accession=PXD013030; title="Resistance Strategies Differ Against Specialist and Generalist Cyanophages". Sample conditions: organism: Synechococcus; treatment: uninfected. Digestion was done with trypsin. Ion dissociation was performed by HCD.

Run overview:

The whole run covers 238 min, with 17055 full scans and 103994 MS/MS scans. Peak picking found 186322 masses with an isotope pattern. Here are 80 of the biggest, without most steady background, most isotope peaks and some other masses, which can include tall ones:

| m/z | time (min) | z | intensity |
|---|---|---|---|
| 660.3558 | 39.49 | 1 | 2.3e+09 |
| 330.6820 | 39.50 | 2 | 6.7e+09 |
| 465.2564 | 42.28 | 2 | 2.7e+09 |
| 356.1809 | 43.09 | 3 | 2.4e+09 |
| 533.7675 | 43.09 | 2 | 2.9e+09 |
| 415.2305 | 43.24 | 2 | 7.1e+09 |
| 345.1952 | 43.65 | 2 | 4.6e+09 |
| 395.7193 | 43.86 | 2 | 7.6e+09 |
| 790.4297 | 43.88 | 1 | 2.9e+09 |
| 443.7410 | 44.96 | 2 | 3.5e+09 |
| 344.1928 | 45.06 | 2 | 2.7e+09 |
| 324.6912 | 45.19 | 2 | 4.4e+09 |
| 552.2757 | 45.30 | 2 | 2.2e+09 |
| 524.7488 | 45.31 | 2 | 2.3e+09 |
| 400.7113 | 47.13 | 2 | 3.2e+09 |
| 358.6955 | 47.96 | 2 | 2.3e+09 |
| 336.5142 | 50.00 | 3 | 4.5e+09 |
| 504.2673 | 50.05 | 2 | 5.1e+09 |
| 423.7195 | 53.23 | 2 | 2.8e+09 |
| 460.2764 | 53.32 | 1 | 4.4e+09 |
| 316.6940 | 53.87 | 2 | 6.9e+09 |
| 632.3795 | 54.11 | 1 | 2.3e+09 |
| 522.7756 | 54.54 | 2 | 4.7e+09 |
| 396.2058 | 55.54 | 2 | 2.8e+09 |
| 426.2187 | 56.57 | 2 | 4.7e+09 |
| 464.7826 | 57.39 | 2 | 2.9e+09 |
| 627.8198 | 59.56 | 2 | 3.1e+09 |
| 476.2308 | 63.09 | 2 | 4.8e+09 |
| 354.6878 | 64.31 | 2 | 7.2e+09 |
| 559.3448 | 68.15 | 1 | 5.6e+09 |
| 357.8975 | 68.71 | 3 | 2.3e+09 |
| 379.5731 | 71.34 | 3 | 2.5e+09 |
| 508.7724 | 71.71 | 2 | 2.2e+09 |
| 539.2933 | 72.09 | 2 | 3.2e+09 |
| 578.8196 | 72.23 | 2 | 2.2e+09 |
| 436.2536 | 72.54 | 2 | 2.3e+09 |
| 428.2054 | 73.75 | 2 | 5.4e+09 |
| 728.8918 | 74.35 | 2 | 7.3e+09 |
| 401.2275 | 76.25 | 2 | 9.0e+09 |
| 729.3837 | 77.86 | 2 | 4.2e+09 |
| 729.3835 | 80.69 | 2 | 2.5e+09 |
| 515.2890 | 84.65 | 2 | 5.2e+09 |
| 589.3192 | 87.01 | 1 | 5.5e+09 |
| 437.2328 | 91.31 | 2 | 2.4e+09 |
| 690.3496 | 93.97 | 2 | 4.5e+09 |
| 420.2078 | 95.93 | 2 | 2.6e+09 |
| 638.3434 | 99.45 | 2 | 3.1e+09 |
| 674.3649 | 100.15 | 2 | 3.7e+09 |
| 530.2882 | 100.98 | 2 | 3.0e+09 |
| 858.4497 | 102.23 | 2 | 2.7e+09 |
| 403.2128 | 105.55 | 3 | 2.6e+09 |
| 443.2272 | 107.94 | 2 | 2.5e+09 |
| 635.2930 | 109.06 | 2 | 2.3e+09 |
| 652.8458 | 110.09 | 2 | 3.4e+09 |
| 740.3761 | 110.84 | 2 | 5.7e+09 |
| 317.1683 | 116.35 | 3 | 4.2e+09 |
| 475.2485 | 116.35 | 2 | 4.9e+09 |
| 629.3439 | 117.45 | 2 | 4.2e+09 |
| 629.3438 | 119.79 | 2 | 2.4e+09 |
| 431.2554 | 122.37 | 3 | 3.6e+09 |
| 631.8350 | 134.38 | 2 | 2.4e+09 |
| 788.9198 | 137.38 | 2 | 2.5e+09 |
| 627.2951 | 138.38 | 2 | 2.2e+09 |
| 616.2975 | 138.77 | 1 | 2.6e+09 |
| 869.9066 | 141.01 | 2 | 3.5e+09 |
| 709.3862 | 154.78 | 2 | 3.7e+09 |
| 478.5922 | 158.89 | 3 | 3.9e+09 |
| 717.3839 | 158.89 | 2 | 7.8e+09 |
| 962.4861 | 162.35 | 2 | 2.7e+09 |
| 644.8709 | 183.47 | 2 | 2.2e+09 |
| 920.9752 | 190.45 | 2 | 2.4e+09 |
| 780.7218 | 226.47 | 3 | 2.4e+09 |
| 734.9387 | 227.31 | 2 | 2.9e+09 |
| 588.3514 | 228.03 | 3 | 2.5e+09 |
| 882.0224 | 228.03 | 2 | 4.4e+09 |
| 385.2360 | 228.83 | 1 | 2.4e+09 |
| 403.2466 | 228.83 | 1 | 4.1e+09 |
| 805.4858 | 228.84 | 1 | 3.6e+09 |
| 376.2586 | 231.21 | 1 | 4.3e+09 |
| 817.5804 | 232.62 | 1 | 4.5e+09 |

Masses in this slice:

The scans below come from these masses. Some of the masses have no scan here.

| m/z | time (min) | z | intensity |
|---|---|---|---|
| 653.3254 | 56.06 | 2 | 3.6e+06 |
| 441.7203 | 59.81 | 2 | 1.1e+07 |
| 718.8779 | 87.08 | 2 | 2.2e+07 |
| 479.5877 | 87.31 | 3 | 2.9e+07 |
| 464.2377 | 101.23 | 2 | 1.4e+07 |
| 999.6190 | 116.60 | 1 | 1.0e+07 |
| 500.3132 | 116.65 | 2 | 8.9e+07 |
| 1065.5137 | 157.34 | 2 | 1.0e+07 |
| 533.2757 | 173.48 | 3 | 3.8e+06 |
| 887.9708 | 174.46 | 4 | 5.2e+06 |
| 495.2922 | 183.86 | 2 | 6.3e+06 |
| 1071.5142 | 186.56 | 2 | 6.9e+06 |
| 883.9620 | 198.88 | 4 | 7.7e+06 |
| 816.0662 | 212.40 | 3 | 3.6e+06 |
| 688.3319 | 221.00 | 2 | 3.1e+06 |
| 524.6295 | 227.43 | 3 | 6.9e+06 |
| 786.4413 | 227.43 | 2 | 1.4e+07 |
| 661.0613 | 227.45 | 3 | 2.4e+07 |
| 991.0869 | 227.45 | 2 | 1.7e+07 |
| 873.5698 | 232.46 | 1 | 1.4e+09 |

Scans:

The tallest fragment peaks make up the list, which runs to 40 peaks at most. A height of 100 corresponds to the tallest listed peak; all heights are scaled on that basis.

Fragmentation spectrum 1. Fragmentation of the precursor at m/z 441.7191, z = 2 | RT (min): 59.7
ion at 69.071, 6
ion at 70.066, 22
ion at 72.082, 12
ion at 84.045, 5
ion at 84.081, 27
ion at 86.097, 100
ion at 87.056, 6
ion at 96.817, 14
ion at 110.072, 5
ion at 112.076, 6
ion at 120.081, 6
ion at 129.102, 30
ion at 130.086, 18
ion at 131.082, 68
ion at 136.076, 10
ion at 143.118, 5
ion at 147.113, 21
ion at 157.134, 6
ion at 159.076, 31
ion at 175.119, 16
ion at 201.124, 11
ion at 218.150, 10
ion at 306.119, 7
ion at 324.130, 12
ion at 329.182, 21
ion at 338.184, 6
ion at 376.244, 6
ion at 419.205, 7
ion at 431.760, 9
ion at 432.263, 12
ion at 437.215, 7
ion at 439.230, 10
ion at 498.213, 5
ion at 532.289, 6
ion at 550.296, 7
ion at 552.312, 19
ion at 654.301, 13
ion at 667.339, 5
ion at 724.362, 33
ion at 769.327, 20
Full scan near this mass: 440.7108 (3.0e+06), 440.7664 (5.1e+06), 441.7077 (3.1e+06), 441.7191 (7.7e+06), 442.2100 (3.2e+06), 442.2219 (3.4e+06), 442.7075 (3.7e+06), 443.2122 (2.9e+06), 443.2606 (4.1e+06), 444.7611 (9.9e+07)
Peptide call: SAGDLTYR 0.99
Assignments:
86.097: immonium L/I
131.082: a2
136.076: immonium Y
159.076: b2
175.119: y1
338.184: y2
439.230: y3
552.312: y4
667.339: y5
724.362: y6

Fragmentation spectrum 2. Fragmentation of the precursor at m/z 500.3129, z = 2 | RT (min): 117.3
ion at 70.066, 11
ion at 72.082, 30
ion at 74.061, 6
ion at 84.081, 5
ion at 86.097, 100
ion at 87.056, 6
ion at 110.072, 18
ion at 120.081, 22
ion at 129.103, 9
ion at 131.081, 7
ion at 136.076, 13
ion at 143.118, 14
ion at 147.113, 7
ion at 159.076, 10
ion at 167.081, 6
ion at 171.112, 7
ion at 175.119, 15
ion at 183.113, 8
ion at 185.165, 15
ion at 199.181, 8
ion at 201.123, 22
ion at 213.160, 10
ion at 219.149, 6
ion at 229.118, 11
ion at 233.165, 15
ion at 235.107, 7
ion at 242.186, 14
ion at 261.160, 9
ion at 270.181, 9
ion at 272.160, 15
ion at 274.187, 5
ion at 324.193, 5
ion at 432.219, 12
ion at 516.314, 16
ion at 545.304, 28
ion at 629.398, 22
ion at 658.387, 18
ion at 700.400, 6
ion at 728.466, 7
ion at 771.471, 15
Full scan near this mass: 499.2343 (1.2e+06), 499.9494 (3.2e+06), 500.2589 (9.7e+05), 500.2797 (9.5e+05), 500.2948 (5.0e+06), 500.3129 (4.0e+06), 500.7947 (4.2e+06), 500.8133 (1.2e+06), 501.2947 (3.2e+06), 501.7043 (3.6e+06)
Peptide call: SALVLGIAQK 0.99
Assignments:
72.082: immonium V
84.081: immonium K-NH3
86.097: immonium L/I
129.103: y1-H2O
131.081: a2
147.113: y1
159.076: b2
270.181: int. VLG
272.160: b3
516.314: y5
629.398: y6
728.466: y7
Probable co-eluting peptide: EVLLLQER [z=2] - y1 175.119, b2 229.118, y3 432.219, y4 545.304, y5 658.387, y6 771.471

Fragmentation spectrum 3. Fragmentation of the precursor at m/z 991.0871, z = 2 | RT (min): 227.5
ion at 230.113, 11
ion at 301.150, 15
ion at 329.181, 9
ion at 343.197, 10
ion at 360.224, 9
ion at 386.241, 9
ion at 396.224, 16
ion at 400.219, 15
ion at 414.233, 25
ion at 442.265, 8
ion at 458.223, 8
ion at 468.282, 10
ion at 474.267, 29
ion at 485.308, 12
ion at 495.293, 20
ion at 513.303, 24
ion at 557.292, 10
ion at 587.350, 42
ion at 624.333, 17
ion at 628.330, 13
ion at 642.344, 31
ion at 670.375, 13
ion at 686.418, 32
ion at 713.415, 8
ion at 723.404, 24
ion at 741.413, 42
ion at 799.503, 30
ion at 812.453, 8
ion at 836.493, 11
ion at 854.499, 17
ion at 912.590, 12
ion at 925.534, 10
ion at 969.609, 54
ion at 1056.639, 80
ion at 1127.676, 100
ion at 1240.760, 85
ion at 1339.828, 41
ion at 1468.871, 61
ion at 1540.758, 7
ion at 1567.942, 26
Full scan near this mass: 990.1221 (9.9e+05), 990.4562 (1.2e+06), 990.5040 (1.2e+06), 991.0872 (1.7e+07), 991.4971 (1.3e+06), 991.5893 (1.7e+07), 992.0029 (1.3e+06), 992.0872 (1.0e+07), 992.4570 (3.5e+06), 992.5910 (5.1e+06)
Peptide call: LATGAVEVLASGIIVLNNVK 0.99
Assignments:
230.113: int. ATG
301.150: int. ATGA
329.181: int. TGAV
343.197: b4
360.224: y3
386.241: a5
396.224: b5-H2O
414.233: b5
474.267: y4
485.308: a6
495.293: b6-H2O
513.303: b6
587.350: y5
624.333: b7-H2O
642.344: b7
686.418: y6
713.415: a8
723.404: b8-H2O
741.413: b8
799.503: y7
836.493: b9-H2O
854.499: b9
912.590: y8
925.534: b10
969.609: y9
1056.639: y10
1127.676: y11
1240.760: y12
1339.828: y13
1468.871: y14
1567.942: y15

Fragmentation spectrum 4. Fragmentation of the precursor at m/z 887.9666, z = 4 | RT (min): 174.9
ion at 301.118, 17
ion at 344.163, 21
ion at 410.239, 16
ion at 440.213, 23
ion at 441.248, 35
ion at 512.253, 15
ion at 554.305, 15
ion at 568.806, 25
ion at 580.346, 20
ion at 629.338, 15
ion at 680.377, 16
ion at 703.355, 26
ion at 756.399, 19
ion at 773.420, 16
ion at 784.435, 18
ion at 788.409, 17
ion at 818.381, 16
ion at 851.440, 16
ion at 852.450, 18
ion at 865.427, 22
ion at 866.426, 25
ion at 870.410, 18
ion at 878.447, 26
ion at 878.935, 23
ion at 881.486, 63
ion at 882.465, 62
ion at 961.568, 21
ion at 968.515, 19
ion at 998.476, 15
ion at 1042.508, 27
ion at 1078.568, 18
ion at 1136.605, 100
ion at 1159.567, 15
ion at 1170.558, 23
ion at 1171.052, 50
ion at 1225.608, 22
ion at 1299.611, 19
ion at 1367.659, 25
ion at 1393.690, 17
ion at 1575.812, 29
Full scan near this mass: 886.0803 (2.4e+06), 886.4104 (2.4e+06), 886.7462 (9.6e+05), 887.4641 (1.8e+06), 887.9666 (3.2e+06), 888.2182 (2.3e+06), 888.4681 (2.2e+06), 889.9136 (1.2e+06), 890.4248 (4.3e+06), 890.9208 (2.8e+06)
Peptide call: NLPGQAVMAPVM(+15.99)PAPVAAAVAPAAAEPASPPPAATATR selected as M+1 0.90
Assignments:
344.163: int. PVM(+15.99)
410.239: int. PVAAA
440.213: int. PAAAE
441.248: y9 2+
512.253: int. PVM(+15.99)PA
568.806: y12 2+
680.377: b7
784.435: y8
788.409: y17 2+
865.427: b9-NH3
866.426: b9-NH3 13C
881.486: y9
882.465: b9
968.515: y10
1078.568: b11
1136.605: y12
1225.608: b12
1393.690: b14
1575.812: y17

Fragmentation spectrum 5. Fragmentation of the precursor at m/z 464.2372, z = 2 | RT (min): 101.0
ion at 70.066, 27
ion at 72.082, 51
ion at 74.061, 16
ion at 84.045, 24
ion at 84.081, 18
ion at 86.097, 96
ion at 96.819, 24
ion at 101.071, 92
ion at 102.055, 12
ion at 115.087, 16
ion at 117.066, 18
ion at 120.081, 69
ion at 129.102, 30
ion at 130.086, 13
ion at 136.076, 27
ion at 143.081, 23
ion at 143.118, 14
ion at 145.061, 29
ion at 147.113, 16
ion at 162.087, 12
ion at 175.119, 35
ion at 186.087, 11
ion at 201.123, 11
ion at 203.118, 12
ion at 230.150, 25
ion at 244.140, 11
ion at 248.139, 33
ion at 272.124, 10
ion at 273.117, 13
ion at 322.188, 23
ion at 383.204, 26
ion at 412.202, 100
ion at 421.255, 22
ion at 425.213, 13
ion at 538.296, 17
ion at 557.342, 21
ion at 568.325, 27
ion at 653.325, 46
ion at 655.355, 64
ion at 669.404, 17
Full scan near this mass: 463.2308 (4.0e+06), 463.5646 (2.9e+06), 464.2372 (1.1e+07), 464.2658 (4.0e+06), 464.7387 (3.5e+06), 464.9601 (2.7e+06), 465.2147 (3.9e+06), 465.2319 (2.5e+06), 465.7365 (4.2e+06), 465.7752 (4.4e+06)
Peptide call: SGQSFVFR 0.99
Assignments:
72.082: immonium V
84.045: immonium Q-NH3
101.071: immonium Q
117.066: a2
120.081: immonium F
145.061: b2
175.119: y1
186.087: int. GQ
273.117: b3
322.188: y2
383.204: y6-H2O 2+
421.255: y3
568.325: y4
655.355: y5

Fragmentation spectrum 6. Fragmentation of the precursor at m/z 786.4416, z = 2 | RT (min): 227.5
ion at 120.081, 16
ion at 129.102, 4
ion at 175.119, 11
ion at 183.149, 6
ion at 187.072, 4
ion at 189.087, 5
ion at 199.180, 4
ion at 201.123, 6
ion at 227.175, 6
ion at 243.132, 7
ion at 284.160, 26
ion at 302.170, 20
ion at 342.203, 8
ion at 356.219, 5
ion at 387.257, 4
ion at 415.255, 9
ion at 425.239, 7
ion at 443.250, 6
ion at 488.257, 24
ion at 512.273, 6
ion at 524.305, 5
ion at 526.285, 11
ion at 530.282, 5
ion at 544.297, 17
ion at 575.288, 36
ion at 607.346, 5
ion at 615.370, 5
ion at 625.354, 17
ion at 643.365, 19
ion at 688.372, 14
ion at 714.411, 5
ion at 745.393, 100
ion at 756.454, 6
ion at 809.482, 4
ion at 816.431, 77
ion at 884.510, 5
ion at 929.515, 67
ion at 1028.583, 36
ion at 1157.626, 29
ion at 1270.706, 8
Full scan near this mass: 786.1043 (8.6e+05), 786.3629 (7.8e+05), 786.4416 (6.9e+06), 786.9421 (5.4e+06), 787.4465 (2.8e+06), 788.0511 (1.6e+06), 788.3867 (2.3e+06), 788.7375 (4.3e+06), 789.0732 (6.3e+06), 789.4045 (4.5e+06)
Peptide call: TSLLEVIAGLSGQQR 0.99
Assignments:
175.119: y1
189.087: b2
199.180: int. LL-CO
201.123: int. SL
227.175: int. LL
243.132: int. LE
284.160: b3-H2O
302.170: b3
342.203: int. LEV
356.219: int. LLE
387.257: a4
415.255: b4
443.250: int. SLLE
488.257: y4
526.285: b5-H2O
544.297: b5
575.288: y5
615.370: a6
625.354: b6-H2O
643.365: b6
688.372: y6
745.393: y7
756.454: b7
809.482: b8-H2O
816.431: y8
884.510: b9
929.515: y9
1028.583: y10
1157.626: y11
1270.706: y12

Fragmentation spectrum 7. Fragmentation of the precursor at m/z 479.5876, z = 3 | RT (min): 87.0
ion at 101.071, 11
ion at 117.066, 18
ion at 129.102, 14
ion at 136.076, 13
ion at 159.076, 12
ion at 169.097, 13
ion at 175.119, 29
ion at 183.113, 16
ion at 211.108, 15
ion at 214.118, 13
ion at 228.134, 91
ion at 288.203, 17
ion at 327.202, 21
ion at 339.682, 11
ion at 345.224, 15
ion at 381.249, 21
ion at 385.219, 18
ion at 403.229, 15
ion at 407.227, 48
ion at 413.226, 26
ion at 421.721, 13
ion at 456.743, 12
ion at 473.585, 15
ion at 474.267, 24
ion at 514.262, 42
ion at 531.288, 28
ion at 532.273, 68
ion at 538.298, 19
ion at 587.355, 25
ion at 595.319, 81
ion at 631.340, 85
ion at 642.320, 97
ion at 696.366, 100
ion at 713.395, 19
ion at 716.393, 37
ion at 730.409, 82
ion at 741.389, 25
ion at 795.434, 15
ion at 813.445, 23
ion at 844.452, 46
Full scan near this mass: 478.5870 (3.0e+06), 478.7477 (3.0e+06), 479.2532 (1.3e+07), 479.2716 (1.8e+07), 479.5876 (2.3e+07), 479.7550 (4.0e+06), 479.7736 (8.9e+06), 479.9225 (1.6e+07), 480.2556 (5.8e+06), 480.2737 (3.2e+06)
Peptide call: RVEEQVTGSYLR 0.99
Assignments:
101.071: immonium Q
136.076: immonium Y
175.119: y1
288.203: y2
339.682: y6-H2O 2+
385.219: b3
421.721: b7 2+
473.585: precursor-H2O 3+
514.262: b4
538.298: y4
595.319: y5
642.320: b5
696.366: y6
713.395: a6
741.389: b6
795.434: y7
Probable co-eluting peptide: INVVEVER [z=2] - b2 228.134, b3 327.202, y3 403.229, y4 532.273, y5 631.340, y6 730.409, y7 844.452

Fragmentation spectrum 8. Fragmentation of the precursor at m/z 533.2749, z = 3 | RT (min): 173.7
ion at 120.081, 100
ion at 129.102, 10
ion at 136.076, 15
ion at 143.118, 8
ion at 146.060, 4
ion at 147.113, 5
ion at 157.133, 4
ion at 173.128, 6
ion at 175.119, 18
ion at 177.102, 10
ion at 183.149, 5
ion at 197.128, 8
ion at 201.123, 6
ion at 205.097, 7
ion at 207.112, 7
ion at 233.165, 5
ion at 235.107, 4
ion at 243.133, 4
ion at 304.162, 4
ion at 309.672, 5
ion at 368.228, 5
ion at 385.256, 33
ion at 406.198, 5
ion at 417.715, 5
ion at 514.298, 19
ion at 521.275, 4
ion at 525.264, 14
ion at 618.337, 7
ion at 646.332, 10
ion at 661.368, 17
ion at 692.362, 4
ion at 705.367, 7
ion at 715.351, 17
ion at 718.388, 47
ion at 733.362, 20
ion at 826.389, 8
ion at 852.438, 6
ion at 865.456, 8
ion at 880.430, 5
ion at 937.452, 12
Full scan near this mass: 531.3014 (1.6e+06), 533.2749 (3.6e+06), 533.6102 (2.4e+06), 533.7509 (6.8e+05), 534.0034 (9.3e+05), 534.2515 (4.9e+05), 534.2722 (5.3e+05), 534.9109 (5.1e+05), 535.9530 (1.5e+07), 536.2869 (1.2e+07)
Peptide call: LRDGGFSFGFEPIR 0.99
Assignments:
120.081: immonium F
175.119: y1
177.102: int. GF-CO
205.097: int. GF
207.112: int. FS-CO
235.107: int. FS
368.228: y3-NH3
385.256: y3
514.298: y4
618.337: a6
646.332: b6
661.368: y5
705.367: a7
715.351: b7-H2O
718.388: y6
733.362: b7
852.438: a8
865.456: y7
880.430: b8
937.452: b9

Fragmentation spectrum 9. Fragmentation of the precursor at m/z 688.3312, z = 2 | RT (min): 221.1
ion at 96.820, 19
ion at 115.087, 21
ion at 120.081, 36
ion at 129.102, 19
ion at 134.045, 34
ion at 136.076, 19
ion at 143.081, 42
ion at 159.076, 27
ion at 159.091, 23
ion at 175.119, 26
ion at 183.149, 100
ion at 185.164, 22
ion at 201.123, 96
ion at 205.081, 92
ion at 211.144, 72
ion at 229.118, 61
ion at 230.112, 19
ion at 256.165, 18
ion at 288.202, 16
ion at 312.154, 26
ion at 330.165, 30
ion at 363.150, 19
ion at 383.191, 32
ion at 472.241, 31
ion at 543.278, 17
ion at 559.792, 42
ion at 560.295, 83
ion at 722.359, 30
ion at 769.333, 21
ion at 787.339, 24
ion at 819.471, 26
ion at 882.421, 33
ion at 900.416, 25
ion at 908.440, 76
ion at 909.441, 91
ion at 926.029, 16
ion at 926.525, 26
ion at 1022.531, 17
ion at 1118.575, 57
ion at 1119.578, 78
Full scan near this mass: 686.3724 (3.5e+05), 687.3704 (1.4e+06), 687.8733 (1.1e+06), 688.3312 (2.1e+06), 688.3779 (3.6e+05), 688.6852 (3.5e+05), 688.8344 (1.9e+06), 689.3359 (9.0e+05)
Peptide call: DLTAAADELLSAAD 0.99
Assignments:
134.045: y1
201.123: a2
205.081: y2
229.118: b2
230.112: int. SAA
312.154: b3-H2O
330.165: b3
363.150: y4
383.191: b4-H2O
472.241: b5
543.278: b6
769.333: b8-H2O
787.339: b8
882.421: b9-H2O
900.416: b9

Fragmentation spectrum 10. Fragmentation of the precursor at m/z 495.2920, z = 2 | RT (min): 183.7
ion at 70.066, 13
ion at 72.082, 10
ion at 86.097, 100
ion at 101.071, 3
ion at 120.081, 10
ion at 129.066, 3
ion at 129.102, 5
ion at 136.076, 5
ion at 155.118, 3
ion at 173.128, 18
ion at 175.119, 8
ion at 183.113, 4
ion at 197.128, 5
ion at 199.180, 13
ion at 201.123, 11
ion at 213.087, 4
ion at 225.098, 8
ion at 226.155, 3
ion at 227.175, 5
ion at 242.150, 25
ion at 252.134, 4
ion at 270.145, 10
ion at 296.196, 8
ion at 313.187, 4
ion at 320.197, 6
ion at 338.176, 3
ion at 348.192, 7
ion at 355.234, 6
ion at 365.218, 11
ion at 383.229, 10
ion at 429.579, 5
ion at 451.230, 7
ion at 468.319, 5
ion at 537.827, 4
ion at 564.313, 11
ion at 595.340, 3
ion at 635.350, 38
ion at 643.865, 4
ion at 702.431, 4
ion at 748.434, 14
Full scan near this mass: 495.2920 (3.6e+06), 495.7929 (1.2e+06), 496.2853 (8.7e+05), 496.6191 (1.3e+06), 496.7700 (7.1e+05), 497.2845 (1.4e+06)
Peptide call: GALIALFER 0.99
Assignments:
86.097: immonium L/I
101.071: a2
120.081: immonium F
129.066: b2
175.119: y1
199.180: int. LI-CO
227.175: int. LI
242.150: b3
355.234: b4
451.230: y3
564.313: y4
635.350: y5
748.434: y6

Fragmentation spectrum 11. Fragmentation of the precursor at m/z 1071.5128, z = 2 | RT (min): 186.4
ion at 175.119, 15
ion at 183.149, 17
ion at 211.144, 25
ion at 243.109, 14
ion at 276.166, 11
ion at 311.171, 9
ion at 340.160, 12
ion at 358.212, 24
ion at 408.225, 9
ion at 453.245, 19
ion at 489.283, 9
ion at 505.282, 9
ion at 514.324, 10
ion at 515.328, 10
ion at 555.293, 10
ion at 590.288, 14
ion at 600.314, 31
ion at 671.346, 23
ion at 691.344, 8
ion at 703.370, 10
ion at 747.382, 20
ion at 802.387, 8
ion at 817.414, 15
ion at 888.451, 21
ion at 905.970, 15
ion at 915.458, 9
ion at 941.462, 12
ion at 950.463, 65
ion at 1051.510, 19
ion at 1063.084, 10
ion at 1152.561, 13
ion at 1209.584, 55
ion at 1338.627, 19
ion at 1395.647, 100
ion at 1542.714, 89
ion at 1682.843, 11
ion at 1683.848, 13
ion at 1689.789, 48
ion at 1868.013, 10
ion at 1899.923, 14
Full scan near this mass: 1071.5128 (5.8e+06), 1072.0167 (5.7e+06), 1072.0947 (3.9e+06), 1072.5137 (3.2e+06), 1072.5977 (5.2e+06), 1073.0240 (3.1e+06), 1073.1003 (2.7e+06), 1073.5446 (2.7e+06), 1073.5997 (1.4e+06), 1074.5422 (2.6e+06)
Peptide call: GGQPLFFGEGTYANLS(+27.99)QTAR 0.50; else GGQPLFFGEGTYANLSQT(+27.99)AR 0.35
Assignments (top candidate):
175.119: y1
183.149: int. PL-CO
211.144: int. PL
243.109: b3
340.160: b4
358.212: int. PLF
408.225: int. LFF
453.245: b5
505.282: int. PLFF
590.288: y5
600.314: b6
691.344: int. PLFFGE
703.370: y6
747.382: b7
817.414: y7
888.451: y8
941.462: y17-H2O 2+
950.463: y17 2+
1051.510: y9
1152.561: y10
1209.584: y11
1338.627: y12
1395.647: y13
1542.714: y14
1689.789: y15
1899.923: y17

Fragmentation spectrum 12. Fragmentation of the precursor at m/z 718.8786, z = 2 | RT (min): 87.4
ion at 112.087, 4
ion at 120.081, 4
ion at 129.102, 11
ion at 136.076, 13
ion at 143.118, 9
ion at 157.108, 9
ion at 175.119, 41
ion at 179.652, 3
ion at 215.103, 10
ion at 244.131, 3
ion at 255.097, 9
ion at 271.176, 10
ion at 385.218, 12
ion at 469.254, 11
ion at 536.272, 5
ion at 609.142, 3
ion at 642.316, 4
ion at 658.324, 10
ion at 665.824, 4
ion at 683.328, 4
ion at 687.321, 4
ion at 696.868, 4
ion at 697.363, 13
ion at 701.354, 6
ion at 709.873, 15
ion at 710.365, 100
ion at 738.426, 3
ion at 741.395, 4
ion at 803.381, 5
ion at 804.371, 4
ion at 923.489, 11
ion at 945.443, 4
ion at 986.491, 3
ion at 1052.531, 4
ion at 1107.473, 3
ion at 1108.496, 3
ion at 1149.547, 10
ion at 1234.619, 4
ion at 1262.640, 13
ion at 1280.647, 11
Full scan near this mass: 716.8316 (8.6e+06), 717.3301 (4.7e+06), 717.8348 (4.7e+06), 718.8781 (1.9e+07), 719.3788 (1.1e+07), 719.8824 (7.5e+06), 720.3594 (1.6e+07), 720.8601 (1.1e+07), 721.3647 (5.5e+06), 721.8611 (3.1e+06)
The same neutral mass as scan 7, at another charge and at about the same time. The peaks in common include that scan's b3, b5, b6 and y1.
Peptide call: RVEEQVTGSYLR 0.99
Assignments:
112.087: immonium R-NH3
136.076: immonium Y
157.108: y1-H2O
175.119: y1
271.176: y2-NH3
385.218: b3
642.316: b5
709.873: precursor-H2O 2+
710.365: precursor-NH3 2+
741.395: b6
923.489: y8
986.491: b9
1052.531: y9
1149.547: b10
1262.640: b11
1280.647: y11

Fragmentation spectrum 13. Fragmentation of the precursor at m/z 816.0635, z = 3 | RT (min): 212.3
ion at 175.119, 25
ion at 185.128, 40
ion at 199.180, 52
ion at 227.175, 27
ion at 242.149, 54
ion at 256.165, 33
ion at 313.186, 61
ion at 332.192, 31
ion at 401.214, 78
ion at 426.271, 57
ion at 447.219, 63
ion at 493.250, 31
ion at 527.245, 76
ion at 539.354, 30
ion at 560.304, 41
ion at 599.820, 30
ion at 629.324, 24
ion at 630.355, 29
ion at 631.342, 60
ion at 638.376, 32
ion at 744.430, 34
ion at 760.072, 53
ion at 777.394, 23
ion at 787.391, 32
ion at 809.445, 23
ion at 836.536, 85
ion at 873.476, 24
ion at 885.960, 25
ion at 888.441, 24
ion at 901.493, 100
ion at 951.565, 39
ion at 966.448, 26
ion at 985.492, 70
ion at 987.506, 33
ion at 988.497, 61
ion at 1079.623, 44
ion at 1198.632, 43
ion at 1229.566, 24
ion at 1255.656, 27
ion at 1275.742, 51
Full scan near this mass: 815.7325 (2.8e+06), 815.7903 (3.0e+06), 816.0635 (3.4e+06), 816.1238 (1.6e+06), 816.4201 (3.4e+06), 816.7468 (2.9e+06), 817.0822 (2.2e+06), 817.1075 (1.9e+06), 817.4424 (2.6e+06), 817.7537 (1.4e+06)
Peptide call: ALALDPEVM(+15.99)LFDEPTSALDPER selected as M+1 0.90
Assignments:
175.119: y1
185.128: b2
256.165: b3
401.214: y3
493.250: y9 2+
629.324: y5
787.391: y7
809.445: b8
888.441: y8
985.492: y9
1229.566: y11

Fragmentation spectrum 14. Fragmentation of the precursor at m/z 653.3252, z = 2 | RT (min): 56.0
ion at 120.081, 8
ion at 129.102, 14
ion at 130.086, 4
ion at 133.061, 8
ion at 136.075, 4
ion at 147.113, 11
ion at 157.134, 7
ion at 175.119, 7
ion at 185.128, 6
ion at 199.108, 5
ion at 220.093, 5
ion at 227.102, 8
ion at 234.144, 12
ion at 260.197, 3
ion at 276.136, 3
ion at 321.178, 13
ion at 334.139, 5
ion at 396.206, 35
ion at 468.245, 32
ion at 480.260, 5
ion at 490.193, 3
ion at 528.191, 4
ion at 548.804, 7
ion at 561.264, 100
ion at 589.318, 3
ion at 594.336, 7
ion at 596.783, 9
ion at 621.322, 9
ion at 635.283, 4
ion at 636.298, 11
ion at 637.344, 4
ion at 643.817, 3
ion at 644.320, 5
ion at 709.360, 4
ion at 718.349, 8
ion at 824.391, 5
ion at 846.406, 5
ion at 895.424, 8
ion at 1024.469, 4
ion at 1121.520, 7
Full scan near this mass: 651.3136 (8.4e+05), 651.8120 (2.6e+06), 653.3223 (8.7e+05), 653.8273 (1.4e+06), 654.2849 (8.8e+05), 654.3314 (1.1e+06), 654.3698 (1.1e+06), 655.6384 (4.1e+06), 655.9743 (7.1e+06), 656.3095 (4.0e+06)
Peptide call: LAPEADDAGYRK 0.99
Assignments:
129.102: y1-H2O
130.086: y1-NH3
136.075: immonium Y
147.113: y1
157.134: a2
185.128: b2
199.108: int. PE-CO
227.102: int. PE
528.191: int. PEADD
561.264: y10 2+
594.336: y5
596.783: y11 2+
644.320: precursor-H2O 2+
709.360: y6
824.391: y7
895.424: y8
1024.469: y9
1121.520: y10

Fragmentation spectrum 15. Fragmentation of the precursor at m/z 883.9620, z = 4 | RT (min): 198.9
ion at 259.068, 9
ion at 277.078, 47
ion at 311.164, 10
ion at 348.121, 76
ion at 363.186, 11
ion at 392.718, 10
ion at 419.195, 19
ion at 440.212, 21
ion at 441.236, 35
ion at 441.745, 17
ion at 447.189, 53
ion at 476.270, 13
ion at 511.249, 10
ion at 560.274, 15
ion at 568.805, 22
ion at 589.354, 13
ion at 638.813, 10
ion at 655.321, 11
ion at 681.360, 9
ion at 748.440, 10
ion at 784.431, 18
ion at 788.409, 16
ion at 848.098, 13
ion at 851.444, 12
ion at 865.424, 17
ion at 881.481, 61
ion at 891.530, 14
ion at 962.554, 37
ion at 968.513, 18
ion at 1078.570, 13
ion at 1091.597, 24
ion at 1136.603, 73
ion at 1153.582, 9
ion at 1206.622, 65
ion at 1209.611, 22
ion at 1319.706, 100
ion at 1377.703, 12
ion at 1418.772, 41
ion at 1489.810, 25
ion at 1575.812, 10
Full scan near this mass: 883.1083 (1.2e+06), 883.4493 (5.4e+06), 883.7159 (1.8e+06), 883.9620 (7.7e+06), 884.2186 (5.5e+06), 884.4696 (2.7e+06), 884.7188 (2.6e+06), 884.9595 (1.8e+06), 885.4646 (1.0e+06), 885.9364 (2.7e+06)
Peptide call: NLPGQAVMAPVMPAPVAAAVAPAAAEPASPPPAATATR selected as M+1 0.20; else NLPGQ(+0.98)AVMAPVMPAPVAAAVAPAAAEPASPPPAATATR 0.05; else N(+0.98)LPGQAVMAPVMPAPVAAAVAPAAAEPASPPPAATATR 0.05
Assignments (top candidate):
392.718: y8 2+
440.212: int. PAAAE
568.805: y12 2+
784.431: y8
788.409: y17 2+
865.424: b9-NH3
881.481: y9
968.513: y10
1078.570: b11
1136.603: y12
1209.611: b12
1377.703: b14
1575.812: y17

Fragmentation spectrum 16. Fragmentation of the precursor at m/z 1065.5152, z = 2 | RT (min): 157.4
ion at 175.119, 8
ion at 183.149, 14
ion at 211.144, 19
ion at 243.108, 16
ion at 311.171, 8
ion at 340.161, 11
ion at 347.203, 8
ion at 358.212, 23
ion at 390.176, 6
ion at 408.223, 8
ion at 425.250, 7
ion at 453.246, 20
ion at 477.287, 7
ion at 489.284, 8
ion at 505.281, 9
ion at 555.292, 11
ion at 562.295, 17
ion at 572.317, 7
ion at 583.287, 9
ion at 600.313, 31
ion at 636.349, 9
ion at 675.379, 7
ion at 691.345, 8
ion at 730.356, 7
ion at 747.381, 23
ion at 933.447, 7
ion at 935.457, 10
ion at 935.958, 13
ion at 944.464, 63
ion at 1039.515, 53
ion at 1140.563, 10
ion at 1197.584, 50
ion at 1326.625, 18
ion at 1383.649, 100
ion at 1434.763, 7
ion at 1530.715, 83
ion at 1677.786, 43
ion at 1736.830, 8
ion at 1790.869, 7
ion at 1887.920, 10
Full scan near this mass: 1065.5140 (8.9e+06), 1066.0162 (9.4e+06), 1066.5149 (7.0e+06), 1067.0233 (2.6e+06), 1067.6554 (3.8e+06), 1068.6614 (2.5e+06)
Peptide call: not identified

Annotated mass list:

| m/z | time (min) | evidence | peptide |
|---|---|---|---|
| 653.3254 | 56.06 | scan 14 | LAPEADDAGYRK |
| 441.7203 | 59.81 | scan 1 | SAGDLTYR |
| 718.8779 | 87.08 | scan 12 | RVEEQVTGSYLR |
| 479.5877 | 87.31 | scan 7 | RVEEQVTGSYLR |
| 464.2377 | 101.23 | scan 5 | SGQSFVFR |
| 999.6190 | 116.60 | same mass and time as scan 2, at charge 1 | SALVLGIAQK |
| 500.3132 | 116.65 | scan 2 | SALVLGIAQK |
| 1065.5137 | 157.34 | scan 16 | unlabelled |
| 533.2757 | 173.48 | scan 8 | LRDGGFSFGFEPIR |
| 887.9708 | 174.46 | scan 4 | NLPGQAVMAPVM(+15.99)PAPVAAAVAPAAAEPASPPPAATATR selected as M+1 |
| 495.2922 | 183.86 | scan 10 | GALIALFER |
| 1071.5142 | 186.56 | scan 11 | GGQPLFFGEGTYANLS(+27.99)QTAR (site uncertain) |
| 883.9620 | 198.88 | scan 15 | NLPGQAVMAPVMPAPVAAAVAPAAAEPASPPPAATATR selected as M+1 (only a guess) |
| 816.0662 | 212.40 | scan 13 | ALALDPEVM(+15.99)LFDEPTSALDPER selected as M+1 |
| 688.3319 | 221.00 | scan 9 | DLTAAADELLSAAD |
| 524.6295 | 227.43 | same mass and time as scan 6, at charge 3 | TSLLEVIAGLSGQQR |
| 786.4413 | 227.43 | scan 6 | TSLLEVIAGLSGQQR |
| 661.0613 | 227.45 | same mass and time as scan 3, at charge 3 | LATGAVEVLASGIIVLNNVK |
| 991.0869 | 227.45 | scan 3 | LATGAVEVLASGIIVLNNVK |
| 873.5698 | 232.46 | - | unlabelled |